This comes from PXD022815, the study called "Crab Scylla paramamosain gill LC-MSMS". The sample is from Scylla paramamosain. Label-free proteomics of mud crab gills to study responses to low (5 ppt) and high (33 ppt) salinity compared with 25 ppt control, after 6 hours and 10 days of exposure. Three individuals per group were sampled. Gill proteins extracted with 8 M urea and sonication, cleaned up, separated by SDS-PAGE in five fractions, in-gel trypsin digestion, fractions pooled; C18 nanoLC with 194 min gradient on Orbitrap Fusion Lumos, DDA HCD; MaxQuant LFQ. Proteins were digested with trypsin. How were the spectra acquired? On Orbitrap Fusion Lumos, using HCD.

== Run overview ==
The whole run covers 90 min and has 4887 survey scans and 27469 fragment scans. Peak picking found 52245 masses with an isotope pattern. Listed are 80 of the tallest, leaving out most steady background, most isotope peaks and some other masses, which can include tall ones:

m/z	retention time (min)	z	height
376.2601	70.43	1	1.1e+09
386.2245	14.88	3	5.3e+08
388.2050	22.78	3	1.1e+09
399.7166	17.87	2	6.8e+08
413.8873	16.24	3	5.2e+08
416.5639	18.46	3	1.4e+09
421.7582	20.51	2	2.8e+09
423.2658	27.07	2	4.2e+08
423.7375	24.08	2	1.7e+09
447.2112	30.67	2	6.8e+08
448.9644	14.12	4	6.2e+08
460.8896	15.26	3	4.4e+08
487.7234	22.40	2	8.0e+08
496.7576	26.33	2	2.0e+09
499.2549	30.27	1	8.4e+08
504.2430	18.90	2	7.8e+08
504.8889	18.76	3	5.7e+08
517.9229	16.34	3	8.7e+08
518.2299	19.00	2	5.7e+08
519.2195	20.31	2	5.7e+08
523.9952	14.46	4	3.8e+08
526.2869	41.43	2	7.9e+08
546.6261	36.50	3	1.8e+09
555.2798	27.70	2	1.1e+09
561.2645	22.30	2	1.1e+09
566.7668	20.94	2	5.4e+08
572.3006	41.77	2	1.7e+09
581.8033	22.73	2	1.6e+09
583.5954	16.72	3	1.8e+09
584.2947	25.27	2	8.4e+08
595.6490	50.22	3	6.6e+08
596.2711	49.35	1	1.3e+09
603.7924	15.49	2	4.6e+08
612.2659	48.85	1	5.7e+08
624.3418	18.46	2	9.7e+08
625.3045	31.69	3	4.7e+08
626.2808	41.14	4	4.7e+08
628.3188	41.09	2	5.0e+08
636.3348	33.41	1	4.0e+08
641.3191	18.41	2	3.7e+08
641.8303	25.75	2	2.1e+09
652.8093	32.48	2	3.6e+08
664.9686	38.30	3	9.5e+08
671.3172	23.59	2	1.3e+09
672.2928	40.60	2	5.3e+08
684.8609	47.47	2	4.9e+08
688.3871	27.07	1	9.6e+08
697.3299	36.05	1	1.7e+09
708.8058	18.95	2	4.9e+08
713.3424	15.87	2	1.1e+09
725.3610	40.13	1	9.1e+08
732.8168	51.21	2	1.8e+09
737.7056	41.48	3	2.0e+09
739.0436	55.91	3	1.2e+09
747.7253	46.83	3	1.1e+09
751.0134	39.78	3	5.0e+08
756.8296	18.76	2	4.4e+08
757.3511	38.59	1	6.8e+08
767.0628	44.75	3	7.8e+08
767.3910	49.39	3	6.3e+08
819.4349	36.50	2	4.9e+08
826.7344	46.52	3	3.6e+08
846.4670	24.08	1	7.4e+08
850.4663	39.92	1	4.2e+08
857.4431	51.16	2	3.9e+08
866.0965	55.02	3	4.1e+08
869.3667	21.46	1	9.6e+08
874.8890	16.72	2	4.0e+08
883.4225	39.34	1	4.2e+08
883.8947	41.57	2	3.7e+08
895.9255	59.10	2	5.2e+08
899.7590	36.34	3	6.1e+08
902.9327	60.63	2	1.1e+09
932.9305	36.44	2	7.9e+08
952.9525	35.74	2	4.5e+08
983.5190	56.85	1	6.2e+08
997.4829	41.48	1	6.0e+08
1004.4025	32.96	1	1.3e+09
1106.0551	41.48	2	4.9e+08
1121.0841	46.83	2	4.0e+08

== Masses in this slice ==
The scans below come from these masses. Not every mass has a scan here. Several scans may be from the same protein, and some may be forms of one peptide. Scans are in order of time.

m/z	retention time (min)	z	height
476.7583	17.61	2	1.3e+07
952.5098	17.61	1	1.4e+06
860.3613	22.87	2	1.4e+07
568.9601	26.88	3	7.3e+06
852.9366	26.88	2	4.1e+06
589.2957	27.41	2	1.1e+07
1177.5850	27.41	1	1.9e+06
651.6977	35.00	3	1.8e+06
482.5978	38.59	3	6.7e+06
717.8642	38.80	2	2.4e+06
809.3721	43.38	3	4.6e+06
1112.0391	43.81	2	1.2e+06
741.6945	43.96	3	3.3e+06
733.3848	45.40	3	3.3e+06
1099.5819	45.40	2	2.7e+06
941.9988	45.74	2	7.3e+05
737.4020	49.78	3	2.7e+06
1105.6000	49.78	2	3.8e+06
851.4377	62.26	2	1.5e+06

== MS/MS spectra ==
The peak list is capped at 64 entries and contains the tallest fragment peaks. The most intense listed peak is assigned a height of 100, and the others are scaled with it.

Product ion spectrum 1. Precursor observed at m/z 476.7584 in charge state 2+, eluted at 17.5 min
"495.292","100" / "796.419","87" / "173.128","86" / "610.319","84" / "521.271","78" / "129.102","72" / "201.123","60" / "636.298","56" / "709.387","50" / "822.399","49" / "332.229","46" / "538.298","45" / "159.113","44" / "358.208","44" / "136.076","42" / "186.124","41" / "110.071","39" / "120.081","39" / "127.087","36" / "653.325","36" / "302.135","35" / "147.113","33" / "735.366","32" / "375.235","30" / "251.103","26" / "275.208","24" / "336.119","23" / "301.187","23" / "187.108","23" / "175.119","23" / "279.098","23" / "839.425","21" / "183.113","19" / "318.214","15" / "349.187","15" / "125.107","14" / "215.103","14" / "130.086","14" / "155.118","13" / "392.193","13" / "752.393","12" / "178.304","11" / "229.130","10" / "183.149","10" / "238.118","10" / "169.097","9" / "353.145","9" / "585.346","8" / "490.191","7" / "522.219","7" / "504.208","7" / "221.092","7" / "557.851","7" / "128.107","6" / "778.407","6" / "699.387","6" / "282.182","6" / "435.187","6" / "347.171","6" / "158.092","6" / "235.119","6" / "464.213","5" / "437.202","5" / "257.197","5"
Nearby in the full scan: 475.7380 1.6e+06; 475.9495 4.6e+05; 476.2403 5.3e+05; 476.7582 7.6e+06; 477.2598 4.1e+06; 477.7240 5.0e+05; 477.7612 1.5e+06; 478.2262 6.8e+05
Call: LSVDYGK(carb)K - probable
Protein: Tubulin alpha chain (O3P69_017423, A0AAW0TYU5)
Fragment matches: [(129.102, "y(1)-H2O"), (130.086, "y(1)-NH3"), (136.076, "immonium Y"), (147.113, "y(1)"), (159.113, "internal SV-CO"), (169.097, "internal SV-H2O"), (173.128, "a(2)"), (183.113, "b(2)-H2O"), (187.108, "internal SV"), (201.123, "b(2)"), (215.103, "internal VD"), (221.092, "internal YG"), (229.130, "internal GK(carb)"), (251.103, "internal DY-CO"), (279.098, "internal DY"), (282.182, "b(3)-H2O"), (301.187, "y(2)-NH3"), (302.135, "internal SVD"), (318.214, "y(2)"), (336.119, "internal DYG"), (358.208, "y(3)-NH3"), (375.235, "y(3)"), (392.193, "internal YGK(carb)"), (435.187, "internal VDYG"), (521.271, "y(4)-NH3"), (538.298, "y(4)"), (636.298, "y(5)-NH3"), (653.325, "y(5)"), (735.366, "y(6)-NH3"), (752.393, "y(6)"), (822.399, "y(7)-NH3"), (839.425, "y(7)")]

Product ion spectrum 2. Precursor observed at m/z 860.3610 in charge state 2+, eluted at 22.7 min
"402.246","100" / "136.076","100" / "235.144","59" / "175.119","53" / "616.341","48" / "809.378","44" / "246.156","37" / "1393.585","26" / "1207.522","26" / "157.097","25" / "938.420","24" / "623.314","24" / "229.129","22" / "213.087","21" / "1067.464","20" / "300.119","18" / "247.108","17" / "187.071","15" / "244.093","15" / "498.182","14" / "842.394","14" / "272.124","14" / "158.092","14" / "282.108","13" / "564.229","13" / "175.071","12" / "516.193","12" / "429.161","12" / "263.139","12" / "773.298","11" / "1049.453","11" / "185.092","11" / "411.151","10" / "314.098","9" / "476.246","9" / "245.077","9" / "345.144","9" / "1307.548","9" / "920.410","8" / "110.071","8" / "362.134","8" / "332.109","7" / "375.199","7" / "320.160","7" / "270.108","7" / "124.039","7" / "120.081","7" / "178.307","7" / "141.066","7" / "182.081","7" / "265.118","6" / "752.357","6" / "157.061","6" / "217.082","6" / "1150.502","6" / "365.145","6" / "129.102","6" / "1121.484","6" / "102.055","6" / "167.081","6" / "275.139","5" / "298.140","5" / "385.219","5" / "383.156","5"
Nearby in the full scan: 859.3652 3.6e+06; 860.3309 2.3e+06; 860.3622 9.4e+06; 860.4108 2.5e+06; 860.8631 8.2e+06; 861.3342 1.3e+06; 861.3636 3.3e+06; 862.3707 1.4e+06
Call: YVGEGM(ox)EEGEFTEAR - confident
Protein: Tubulin alpha chain (O3P69_017423, A0AAW0TYU5)
Fragment matches: [(102.055, "immonium E"), (120.081, "immonium F"), (129.102, "internal VG-CO"), (136.076, "immonium Y"), (157.097, "internal VG"), (158.092, "y(1)-NH3"), (175.119, "y(1)"), (187.071, "internal GE"), (229.129, "y(2)-NH3"), (235.144, "a(2)"), (244.093, "internal GEG"), (246.156, "y(2)"), (263.139, "b(2)"), (320.160, "b(3)"), (375.199, "y(3)"), (476.246, "y(4)"), (623.314, "y(5)"), (752.357, "y(6)"), (809.378, "y(7)"), (920.410, "y(8)-H2O"), (938.420, "y(8)"), (1049.453, "y(9)-H2O"), (1067.464, "y(9)"), (1150.502, "y(10)-CH4SO"), (1207.522, "y(11)-CH4SO"), (1393.585, "y(13)-CH4SO")]

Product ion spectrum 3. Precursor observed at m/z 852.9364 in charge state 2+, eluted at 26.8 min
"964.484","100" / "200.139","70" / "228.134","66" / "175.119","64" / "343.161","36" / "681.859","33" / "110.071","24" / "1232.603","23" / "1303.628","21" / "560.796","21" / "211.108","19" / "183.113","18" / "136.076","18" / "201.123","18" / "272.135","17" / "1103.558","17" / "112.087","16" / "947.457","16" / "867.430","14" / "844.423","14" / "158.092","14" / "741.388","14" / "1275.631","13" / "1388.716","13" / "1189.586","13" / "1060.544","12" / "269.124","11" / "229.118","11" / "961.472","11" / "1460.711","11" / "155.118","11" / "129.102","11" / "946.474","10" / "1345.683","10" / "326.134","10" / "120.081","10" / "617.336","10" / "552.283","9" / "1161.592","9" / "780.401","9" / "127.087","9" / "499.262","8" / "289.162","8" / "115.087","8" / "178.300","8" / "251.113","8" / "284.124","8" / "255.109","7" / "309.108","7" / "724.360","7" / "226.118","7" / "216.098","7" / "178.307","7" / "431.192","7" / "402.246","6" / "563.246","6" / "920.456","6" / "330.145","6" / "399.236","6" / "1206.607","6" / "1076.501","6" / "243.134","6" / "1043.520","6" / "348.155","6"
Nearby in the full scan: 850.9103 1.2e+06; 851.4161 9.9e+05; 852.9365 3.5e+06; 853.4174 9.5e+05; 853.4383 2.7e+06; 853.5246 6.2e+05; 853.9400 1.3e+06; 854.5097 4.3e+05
Call: NLDIERPSYTNLNR - confident
Protein: a variant or close relative of Tubulin alpha chain (O3P69_017423, A0AAW0TYU5)
Fragment matches: [(112.087, "immonium R-NH3"), (136.076, "immonium Y"), (158.092, "y(1)-NH3"), (175.119, "y(1)"), (200.139, "a(2)"), (201.123, "internal LD-CO"), (211.108, "b(2)-NH3"), (216.098, "internal TN"), (228.134, "b(2)"), (229.118, "internal LD"), (243.134, "internal IE"), (272.135, "y(2)-NH3"), (289.162, "y(2)"), (326.134, "b(3)-NH3"), (330.145, "internal PSY-H2O"), (343.161, "b(3)"), (348.155, "internal PSY"), (399.236, "internal IER"), (402.246, "y(3)"), (499.262, "y(4)-NH3"), (552.283, "y(9)-NH3^2"), (560.796, "y(9)^2"), (563.246, "internal PSYTN"), (617.336, "y(5)"), (681.859, "y(11)^2"), (724.360, "b(6)-NH3"), (741.388, "b(6)"), (780.401, "y(6)"), (844.423, "precursor-NH3^2"), (867.430, "y(7)"), (946.474, "y(8)-H2O"), (947.457, "y(8)-NH3"), (964.484, "y(8)"), (1103.558, "y(9)-NH3"), (1161.592, "a(10)"), (1189.586, "b(10)"), (1232.603, "y(10)-NH3"), (1275.631, "a(11)"), (1303.628, "b(11)"), (1345.683, "y(11)-NH3"), (1460.711, "y(12)-NH3")]

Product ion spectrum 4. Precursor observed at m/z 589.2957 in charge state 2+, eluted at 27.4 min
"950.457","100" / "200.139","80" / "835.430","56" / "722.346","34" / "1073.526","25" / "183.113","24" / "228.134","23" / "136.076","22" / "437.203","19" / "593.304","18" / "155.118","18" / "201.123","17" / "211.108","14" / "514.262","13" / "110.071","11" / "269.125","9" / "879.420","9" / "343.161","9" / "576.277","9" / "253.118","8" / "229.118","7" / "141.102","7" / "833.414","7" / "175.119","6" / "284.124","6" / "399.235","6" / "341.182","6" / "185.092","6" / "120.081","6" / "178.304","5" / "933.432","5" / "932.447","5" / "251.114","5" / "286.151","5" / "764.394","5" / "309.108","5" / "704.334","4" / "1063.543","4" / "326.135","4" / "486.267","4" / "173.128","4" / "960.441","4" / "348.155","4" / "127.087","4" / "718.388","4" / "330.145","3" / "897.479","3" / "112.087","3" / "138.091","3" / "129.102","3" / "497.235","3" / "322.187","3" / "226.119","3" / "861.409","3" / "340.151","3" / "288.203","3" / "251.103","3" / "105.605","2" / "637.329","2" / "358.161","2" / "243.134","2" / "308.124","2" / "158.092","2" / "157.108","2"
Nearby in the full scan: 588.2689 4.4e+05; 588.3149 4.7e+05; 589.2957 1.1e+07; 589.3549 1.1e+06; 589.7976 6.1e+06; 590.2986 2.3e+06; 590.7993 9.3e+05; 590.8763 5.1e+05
Call: NLDIERPSYA - confident
Protein: a variant or close relative of Tubulin alpha chain (O3P69_017423, A0AAW0TYU5)
Fragment matches: [(112.087, "immonium R-NH3"), (136.076, "immonium Y"), (185.092, "internal PS"), (200.139, "a(2)"), (201.123, "internal LD-CO"), (211.108, "b(2)-NH3"), (228.134, "b(2)"), (229.118, "internal LD"), (243.134, "internal IE"), (251.103, "internal SY"), (253.118, "y(2)"), (286.151, "internal ER"), (326.135, "b(3)-NH3"), (330.145, "internal PSY-H2O"), (340.151, "y(3)"), (343.161, "b(3)"), (348.155, "internal PSY"), (358.161, "internal DIE"), (399.235, "internal IER"), (437.203, "y(4)"), (514.262, "internal DIER"), (576.277, "y(5)-NH3"), (593.304, "y(5)"), (704.334, "y(6)-H2O"), (722.346, "y(6)"), (835.430, "y(7)"), (932.447, "y(8)-H2O"), (933.432, "y(8)-NH3"), (950.457, "y(8)"), (1063.543, "y(9)")]

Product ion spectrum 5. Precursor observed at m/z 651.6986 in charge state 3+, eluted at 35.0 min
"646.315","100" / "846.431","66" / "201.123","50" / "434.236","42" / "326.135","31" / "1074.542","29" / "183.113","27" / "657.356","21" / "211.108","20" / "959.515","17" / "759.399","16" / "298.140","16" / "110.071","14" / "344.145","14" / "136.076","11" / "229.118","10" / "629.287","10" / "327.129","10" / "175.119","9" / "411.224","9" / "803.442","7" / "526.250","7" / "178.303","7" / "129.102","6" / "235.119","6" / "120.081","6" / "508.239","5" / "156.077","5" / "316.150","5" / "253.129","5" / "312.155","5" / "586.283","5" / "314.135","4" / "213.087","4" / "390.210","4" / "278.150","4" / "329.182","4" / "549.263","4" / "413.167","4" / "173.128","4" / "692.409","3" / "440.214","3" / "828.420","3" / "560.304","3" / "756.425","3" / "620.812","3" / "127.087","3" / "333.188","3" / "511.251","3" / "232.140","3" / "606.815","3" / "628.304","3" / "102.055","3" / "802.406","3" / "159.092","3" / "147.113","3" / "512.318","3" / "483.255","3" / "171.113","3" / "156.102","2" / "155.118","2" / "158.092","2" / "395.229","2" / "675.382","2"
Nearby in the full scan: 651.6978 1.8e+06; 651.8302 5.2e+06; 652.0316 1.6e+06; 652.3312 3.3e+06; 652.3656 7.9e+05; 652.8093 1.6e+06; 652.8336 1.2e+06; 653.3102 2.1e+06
Call: KVGINYQPPTVVPGGDLAK - likely
Protein: a variant or close relative of Tubulin alpha chain (O3P69_017423, A0AAW0TYU5), if the peptide is right
Fragment matches: [(129.102, "y(1)-H2O"), (136.076, "immonium Y"), (147.113, "y(1)"), (201.123, "y(2)-NH3"), (329.182, "y(7)^2"), (512.318, "b(5)"), (560.304, "y(6)"), (657.356, "y(7)"), (675.382, "b(6)"), (756.425, "y(8)"), (803.442, "b(7)")]

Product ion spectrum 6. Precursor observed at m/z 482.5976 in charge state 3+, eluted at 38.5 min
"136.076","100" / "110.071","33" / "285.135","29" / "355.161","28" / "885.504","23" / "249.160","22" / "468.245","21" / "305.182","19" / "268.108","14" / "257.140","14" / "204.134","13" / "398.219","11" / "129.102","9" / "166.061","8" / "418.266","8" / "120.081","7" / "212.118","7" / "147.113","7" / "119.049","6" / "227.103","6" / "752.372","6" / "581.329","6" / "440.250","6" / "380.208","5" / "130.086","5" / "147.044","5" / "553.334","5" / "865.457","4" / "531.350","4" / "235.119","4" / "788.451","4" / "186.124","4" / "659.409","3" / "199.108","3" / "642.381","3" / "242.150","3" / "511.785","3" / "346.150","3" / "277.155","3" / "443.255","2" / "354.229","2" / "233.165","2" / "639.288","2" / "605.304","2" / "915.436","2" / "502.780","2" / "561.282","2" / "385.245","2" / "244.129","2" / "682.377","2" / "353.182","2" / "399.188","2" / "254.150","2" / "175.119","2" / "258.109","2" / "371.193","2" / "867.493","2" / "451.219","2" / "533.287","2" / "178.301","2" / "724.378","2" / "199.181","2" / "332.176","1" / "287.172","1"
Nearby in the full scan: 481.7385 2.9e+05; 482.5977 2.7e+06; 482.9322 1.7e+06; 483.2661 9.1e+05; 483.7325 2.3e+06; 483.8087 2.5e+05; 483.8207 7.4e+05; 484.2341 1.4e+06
Call: YLFHPEQLITGK - confident
Protein: Tubulin alpha chain (O3P69_017423, A0AAW0TYU5)
Fragment matches: [(110.071, "immonium H"), (120.081, "immonium F"), (129.102, "y(1)-H2O"), (130.086, "y(1)-NH3"), (136.076, "immonium Y"), (147.113, "y(1)"), (186.124, "y(2)-H2O"), (199.108, "internal PE-CO"), (204.134, "y(2)"), (227.103, "internal PE"), (235.119, "internal HP"), (242.150, "internal QL"), (249.160, "a(2)"), (257.140, "internal FH-CO"), (258.109, "internal EQ"), (277.155, "b(2)"), (285.135, "internal FH"), (287.172, "y(3)-H2O"), (305.182, "y(3)"), (353.182, "internal EQL-H2O"), (355.161, "internal PEQ"), (371.193, "internal EQL"), (385.245, "internal LITG"), (398.219, "internal LFH"), (418.266, "y(4)"), (443.255, "y(8)^2"), (468.245, "internal PEQL"), (502.780, "y(9)-H2O^2"), (511.785, "y(9)^2"), (531.350, "y(5)"), (533.287, "a(4)"), (561.282, "b(4)"), (581.329, "internal PEQLI"), (642.381, "y(6)-NH3"), (659.409, "y(6)"), (682.377, "internal PEQLIT"), (788.451, "y(7)"), (867.493, "y(8)-H2O"), (885.504, "y(8)"), (915.436, "b(7)")]

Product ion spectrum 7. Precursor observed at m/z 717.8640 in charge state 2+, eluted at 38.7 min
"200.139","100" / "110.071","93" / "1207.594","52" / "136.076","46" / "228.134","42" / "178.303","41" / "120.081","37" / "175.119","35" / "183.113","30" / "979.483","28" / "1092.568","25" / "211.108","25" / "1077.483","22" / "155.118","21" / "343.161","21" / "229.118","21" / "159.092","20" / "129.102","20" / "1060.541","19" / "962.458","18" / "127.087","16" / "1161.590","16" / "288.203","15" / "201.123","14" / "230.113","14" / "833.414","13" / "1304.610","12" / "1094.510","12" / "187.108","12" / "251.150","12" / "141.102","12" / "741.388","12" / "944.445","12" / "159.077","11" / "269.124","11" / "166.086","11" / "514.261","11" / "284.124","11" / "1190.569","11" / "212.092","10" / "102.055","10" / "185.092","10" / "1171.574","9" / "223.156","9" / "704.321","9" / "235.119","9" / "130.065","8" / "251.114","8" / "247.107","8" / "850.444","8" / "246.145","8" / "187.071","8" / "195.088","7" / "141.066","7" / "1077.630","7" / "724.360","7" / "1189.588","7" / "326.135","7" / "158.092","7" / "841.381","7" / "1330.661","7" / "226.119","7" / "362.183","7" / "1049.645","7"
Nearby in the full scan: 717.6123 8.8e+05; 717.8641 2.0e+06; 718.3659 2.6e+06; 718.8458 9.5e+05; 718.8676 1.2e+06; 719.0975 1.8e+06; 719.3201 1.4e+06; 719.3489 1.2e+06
Compared with scan 3, this peptide measures about 270.14 Da lighter. Shared peaks include that scan's b(2), b(3), b(6) and b(10).
Call: NLDIERPSYTNL - confident
Protein: a variant or close relative of Tubulin alpha chain (O3P69_017423, A0AAW0TYU5)
Fragment matches: [(102.055, "immonium E"), (136.076, "immonium Y"), (200.139, "a(2)"), (211.108, "b(2)-NH3"), (228.134, "b(2)"), (229.118, "y(2)-NH3"), (246.145, "y(2)"), (326.135, "b(3)-NH3"), (343.161, "b(3)"), (514.261, "internal DIER"), (724.360, "b(6)-NH3"), (741.388, "b(6)"), (833.414, "y(7)-NH3"), (850.444, "y(7)"), (962.458, "y(8)-NH3"), (979.483, "y(8)"), (1092.568, "y(9)"), (1161.590, "a(10)"), (1171.574, "b(10)-H2O"), (1189.588, "b(10)"), (1190.569, "y(10)-NH3"), (1207.594, "y(10)")]

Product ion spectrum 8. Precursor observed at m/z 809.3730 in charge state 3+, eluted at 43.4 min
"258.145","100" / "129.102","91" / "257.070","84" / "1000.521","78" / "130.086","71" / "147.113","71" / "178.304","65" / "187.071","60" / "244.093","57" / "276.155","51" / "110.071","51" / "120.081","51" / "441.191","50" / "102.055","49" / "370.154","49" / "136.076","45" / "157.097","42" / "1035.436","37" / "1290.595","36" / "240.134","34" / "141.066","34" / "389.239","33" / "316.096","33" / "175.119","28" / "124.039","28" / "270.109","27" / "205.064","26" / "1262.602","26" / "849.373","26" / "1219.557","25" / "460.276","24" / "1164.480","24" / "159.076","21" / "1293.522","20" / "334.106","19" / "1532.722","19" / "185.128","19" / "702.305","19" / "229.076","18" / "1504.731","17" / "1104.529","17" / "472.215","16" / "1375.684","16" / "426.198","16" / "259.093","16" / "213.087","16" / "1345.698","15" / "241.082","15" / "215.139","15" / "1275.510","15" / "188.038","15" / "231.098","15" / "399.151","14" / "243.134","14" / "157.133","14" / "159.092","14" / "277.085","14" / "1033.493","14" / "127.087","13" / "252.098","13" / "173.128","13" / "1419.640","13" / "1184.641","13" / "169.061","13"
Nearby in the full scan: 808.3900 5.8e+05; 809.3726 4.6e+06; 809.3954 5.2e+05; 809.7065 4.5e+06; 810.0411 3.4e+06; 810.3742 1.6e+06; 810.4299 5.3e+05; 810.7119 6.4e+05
Call: VGEGM(ox)EEGEFTEAREDLAALEK - probable
Protein: Tubulin alpha chain (O3P69_017423, A0AAW0TYU5)
Fragment matches: [(102.055, "immonium E"), (120.081, "immonium F"), (129.102, "a(2)"), (130.086, "y(1)-NH3"), (147.113, "y(1)"), (157.097, "b(2)"), (244.093, "internal GEG"), (258.145, "a(3)"), (276.155, "y(2)"), (316.096, "internal EGM(ox)-H2O"), (334.106, "internal EGM(ox)"), (389.239, "y(3)"), (426.198, "b(5)-CH4SO"), (460.276, "y(4)"), (472.215, "internal ARED"), (1345.698, "y(12)")]

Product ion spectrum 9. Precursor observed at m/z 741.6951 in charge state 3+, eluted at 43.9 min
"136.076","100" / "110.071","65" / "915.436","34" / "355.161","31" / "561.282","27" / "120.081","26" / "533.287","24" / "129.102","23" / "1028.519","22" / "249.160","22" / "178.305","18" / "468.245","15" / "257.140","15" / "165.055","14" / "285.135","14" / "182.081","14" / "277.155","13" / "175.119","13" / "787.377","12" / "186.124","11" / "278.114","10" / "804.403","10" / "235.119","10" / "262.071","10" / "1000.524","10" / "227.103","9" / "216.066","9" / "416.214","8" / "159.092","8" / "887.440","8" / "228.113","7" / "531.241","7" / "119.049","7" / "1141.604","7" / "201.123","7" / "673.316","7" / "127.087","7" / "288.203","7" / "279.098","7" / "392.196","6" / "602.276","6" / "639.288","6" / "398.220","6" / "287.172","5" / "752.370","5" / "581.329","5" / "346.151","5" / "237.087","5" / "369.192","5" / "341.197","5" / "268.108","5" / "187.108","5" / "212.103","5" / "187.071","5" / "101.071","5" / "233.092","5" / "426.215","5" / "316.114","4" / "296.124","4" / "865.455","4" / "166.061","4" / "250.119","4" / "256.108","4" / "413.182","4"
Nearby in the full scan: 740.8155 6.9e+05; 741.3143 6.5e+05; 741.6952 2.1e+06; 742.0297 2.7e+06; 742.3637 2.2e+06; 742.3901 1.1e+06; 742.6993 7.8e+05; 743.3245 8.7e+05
Against scan 6, the neutral mass is about 777.29 Da heavier. The peaks in common include that scan's b(2), b(4) and b(7).
Call: YLFHPEQLITGKEDAANNY - probable
Protein: Tubulin alpha chain (O3P69_017423, A0AAW0TYU5)
Fragment matches: [(101.071, "immonium Q"), (110.071, "immonium H"), (120.081, "immonium F"), (136.076, "immonium Y"), (182.081, "y(1)"), (186.124, "internal GK"), (187.071, "internal DA"), (227.103, "internal PE"), (235.119, "internal HP"), (249.160, "a(2)"), (257.140, "internal FH-CO"), (277.155, "b(2)"), (278.114, "y(2)-H2O"), (279.098, "y(2)-NH3"), (285.135, "internal FH"), (287.172, "internal TGK"), (296.124, "y(2)"), (316.114, "internal EDA"), (355.161, "internal PEQ"), (398.220, "internal LFH"), (416.214, "internal TGKE"), (468.245, "internal PEQL"), (533.287, "a(4)"), (561.282, "b(4)"), (581.329, "internal PEQLI"), (787.377, "b(6)"), (887.440, "a(7)"), (915.436, "b(7)"), (1000.524, "a(8)"), (1028.519, "b(8)"), (1141.604, "b(9)")]

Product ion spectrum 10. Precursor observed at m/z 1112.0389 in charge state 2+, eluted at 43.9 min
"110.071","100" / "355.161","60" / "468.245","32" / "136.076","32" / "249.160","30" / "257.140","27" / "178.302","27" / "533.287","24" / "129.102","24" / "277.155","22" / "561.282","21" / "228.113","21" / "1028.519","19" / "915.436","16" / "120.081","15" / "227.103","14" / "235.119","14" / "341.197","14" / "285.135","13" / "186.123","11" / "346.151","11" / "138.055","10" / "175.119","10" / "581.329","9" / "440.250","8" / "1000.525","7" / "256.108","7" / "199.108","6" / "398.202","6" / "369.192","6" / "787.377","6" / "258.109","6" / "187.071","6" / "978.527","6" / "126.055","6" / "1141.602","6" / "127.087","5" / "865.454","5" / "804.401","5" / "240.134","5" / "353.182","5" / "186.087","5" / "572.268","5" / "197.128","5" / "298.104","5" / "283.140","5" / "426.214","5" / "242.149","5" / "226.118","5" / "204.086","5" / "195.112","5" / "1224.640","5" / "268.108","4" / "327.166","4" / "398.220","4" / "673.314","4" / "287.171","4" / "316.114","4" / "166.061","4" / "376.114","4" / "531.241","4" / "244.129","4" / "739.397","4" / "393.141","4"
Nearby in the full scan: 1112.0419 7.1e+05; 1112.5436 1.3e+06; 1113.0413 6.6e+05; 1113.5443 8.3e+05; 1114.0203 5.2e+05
The same neutral mass as scan 9, at another charge and at about the same time. The peaks in common include that scan's b(2), b(4), b(6), b(7), b(8) and b(9).
Call: YLFHPEQLITGKEDAANNY - likely
Protein: Tubulin alpha chain (O3P69_017423, A0AAW0TYU5), if the peptide is right
Fragment matches: [(110.071, "immonium H"), (120.081, "immonium F"), (136.076, "immonium Y"), (249.160, "a(2)"), (258.109, "internal DAA"), (277.155, "b(2)"), (287.171, "internal TGK"), (298.104, "internal EDA-H2O"), (316.114, "internal EDA"), (355.161, "internal PEQ"), (393.141, "y(3)-NH3"), (398.220, "internal LFH"), (468.245, "internal PEQL"), (533.287, "a(4)"), (561.282, "b(4)"), (581.329, "internal PEQLI"), (787.377, "b(6)"), (915.436, "b(7)"), (1000.525, "a(8)"), (1028.519, "b(8)"), (1141.602, "b(9)"), (1224.640, "b(10)-H2O")]

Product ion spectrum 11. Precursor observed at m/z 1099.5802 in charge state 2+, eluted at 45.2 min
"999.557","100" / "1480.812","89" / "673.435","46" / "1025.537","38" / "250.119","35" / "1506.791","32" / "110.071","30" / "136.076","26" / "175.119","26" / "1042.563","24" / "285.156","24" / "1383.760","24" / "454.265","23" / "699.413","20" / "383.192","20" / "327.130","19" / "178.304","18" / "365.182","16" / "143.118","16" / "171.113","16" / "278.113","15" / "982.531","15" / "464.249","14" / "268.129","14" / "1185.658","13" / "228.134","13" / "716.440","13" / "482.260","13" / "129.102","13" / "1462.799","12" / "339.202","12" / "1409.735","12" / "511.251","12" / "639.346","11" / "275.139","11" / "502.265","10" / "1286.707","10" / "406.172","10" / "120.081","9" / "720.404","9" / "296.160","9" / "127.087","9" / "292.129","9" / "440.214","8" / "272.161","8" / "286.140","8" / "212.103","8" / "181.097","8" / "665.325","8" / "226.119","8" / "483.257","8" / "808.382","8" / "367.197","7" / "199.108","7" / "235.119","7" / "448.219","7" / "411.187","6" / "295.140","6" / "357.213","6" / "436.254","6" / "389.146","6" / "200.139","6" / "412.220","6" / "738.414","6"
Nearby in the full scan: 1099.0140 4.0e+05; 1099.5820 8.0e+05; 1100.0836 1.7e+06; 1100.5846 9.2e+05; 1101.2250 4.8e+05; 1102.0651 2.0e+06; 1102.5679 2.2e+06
Call: unassigned

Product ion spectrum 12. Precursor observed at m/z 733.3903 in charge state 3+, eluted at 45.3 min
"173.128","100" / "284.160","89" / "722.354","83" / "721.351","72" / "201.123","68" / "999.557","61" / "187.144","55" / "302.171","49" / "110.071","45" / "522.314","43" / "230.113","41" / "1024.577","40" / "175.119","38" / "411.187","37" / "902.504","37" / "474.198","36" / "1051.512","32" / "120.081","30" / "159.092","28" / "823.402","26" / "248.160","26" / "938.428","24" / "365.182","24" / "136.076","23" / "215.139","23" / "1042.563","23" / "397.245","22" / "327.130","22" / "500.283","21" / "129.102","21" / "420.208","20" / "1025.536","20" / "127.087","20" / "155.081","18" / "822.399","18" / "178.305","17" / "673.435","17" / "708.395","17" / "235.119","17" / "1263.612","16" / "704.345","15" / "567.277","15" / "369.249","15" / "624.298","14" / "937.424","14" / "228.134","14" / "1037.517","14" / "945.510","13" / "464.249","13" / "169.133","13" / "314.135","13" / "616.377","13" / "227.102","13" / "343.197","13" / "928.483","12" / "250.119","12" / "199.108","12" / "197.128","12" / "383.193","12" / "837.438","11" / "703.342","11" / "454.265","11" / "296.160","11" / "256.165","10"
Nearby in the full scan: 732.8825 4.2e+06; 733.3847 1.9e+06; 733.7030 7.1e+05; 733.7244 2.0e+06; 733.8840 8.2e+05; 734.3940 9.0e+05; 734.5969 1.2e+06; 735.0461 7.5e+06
Call: no confident match

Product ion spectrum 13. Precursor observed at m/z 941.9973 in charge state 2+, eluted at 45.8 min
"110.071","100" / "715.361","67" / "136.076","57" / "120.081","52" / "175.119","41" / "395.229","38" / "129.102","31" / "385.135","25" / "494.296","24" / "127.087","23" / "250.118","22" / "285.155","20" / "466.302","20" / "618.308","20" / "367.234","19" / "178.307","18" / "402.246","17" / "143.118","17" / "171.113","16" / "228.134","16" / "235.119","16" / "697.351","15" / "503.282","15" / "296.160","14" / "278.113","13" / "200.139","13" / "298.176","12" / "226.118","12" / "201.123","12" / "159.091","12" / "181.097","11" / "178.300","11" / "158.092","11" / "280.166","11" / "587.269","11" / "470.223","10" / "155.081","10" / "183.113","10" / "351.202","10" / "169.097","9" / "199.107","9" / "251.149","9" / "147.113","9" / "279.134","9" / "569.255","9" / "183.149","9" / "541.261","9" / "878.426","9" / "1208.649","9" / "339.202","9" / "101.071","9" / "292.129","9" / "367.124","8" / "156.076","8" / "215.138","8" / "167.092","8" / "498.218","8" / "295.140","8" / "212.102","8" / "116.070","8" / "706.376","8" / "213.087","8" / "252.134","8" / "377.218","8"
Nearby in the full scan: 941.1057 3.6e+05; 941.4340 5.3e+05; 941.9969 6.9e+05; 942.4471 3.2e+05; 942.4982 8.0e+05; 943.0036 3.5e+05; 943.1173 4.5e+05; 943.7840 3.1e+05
Call: VGINYQPPTVVPN(deam)GDLAK - likely
Protein: a variant or close relative of Tubulin alpha chain (O3P69_017423, A0AAW0TYU5), if the peptide is right
Fragment matches: [(101.071, "immonium Q"), (129.102, "a(2)"), (136.076, "immonium Y"), (147.113, "y(1)"), (200.139, "y(2)-H2O"), (201.123, "y(2)-NH3"), (280.166, "internal PTV-H2O"), (285.155, "internal GIN"), (296.160, "internal PPT"), (298.176, "internal PTV"), (385.135, "internal PN(deam)GD"), (395.229, "internal PPTV"), (494.296, "internal PPTVV"), (498.218, "internal PN(deam)GDL"), (503.282, "y(5)"), (569.255, "internal PN(deam)GDLA"), (618.308, "y(6)"), (697.351, "y(7)-H2O"), (715.361, "y(7)"), (1208.649, "y(12)")]

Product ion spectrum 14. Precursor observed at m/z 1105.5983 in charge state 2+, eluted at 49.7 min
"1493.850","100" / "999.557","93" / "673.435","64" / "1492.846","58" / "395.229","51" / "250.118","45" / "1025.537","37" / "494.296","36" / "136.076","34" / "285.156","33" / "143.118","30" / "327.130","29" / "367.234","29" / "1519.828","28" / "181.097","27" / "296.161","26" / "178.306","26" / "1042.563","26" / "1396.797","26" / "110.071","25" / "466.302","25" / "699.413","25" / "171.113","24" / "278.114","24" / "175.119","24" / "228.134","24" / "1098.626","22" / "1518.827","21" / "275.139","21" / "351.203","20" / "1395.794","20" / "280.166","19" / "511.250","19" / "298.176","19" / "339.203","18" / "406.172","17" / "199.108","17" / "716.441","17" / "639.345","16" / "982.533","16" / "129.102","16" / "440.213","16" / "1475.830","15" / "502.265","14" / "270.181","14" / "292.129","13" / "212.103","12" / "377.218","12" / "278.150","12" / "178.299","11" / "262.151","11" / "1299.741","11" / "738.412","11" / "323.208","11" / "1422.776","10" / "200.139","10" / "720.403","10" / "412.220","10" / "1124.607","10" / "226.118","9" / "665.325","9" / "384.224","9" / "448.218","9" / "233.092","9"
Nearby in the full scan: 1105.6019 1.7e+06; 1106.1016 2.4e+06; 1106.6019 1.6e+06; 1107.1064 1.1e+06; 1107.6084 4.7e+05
Call: no reliable match

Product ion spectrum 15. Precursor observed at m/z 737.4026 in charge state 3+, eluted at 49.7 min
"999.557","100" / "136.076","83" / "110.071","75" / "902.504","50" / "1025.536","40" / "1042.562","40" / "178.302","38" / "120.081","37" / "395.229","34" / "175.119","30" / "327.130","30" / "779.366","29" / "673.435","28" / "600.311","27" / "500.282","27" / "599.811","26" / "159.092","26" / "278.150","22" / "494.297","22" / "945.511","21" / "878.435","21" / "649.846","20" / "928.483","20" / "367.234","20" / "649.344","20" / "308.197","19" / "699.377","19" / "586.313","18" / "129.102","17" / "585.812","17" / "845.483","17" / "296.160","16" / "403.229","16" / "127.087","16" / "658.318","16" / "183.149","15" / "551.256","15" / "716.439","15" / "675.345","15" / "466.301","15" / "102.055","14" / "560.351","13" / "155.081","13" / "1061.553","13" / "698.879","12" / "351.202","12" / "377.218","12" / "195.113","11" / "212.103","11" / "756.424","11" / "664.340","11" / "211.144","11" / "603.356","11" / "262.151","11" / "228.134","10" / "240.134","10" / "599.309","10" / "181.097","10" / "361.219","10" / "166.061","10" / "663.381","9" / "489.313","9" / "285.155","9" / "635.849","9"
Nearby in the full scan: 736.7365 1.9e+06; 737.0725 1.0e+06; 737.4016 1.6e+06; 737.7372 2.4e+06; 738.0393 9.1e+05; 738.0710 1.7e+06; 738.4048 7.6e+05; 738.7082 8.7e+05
Call: unknown

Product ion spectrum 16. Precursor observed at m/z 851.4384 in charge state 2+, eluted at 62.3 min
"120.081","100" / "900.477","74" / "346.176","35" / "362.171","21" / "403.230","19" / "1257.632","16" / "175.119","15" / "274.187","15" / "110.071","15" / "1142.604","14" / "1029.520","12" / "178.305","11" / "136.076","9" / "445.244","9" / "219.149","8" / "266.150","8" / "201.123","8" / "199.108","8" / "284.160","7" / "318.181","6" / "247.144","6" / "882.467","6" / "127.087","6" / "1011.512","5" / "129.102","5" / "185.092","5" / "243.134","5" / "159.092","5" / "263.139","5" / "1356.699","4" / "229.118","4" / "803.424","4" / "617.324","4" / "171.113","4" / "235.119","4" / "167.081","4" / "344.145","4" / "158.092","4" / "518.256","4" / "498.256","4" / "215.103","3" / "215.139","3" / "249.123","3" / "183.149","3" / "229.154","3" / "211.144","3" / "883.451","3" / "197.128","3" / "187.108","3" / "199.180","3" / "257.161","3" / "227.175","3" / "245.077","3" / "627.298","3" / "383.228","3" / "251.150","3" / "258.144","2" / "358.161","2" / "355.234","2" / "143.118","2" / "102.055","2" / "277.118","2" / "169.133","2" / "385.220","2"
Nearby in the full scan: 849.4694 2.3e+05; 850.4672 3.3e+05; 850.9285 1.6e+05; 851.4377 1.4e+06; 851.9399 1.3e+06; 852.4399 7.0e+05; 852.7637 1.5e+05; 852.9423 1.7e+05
Call: (fo)-AVFVDLEPSVVDEVR - probable
Protein: Tubulin alpha chain (O3P69_017423, A0AAW0TYU5)
Fragment matches: [(102.055, "immonium E"), (120.081, "immonium F"), (158.092, "y(1)-NH3"), (167.081, "internal PS-H2O"), (171.113, "a(2)"), (175.119, "y(1)"), (185.092, "internal PS"), (187.108, "internal SV"), (199.108, "b(2)"), (201.123, "internal DL-CO"), (215.103, "internal VD"), (215.139, "internal LE-CO"), (219.149, "internal VF-CO"), (229.118, "internal DL"), (243.134, "internal LE"), (245.077, "internal DE"), (247.144, "internal VF"), (257.161, "y(2)-NH3"), (266.150, "internal PSV-H2O"), (274.187, "y(2)"), (284.160, "internal PSV"), (318.181, "a(3)"), (344.145, "internal VDE"), (346.176, "b(3)"), (358.161, "internal DLE"), (362.171, "internal FVD"), (383.228, "internal PSVV"), (385.220, "y(3)-H2O"), (403.230, "y(3)"), (445.244, "b(4)"), (498.256, "internal PSVVD"), (518.256, "y(4)"), (617.324, "y(5)"), (627.298, "internal PSVVDE"), (803.424, "y(7)"), (882.467, "y(8)-H2O"), (883.451, "y(8)-NH3"), (900.477, "y(8)"), (1011.512, "y(9)-H2O"), (1029.520, "y(9)"), (1142.604, "y(10)"), (1257.632, "y(11)"), (1356.699, "y(12)")]

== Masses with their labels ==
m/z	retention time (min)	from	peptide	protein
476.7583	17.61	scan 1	LSVDYGK(carb)K	Tubulin alpha chain (A0AAW0TYU5)
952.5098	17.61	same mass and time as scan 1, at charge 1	LSVDYGK(carb)K	Tubulin alpha chain (A0AAW0TYU5)
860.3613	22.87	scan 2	YVGEGM(ox)EEGEFTEAR	Tubulin alpha chain (A0AAW0TYU5)
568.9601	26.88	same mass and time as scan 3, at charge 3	NLDIERPSYTNLNR	a variant or close relative of Tubulin alpha chain (A0AAW0TYU5)
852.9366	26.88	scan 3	NLDIERPSYTNLNR	a variant or close relative of Tubulin alpha chain (A0AAW0TYU5)
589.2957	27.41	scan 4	NLDIERPSYA	a variant or close relative of Tubulin alpha chain (A0AAW0TYU5)
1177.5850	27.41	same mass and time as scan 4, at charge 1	NLDIERPSYA	a variant or close relative of Tubulin alpha chain (A0AAW0TYU5)
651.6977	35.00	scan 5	KVGINYQPPTVVPGGDLAK (uncertain)	a variant or close relative of Tubulin alpha chain (A0AAW0TYU5), if the peptide is right
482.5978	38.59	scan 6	YLFHPEQLITGK	Tubulin alpha chain (A0AAW0TYU5)
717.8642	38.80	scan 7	NLDIERPSYTNL	a variant or close relative of Tubulin alpha chain (A0AAW0TYU5)
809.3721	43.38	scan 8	VGEGM(ox)EEGEFTEAREDLAALEK	Tubulin alpha chain (A0AAW0TYU5)
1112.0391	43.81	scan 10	YLFHPEQLITGKEDAANNY (uncertain)	Tubulin alpha chain (A0AAW0TYU5), if the peptide is right
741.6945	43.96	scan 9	YLFHPEQLITGKEDAANNY	Tubulin alpha chain (A0AAW0TYU5)
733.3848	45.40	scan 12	unlabelled	-
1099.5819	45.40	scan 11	unlabelled	-
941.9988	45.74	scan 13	VGINYQPPTVVPN(deam)GDLAK (uncertain)	a variant or close relative of Tubulin alpha chain (A0AAW0TYU5), if the peptide is right
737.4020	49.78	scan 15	unlabelled	-
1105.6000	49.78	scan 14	unlabelled	-
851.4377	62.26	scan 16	(fo)-AVFVDLEPSVVDEVR	Tubulin alpha chain (A0AAW0TYU5)

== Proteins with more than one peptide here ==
- Scans 1, 2, 3, 4, 6, 7, 8, 9 and 16: 9 peptides of Tubulin alpha chain (O3P69_017423, A0AAW0TYU5) or of its close relatives. Scans 5, 10 and 13 may belong here too.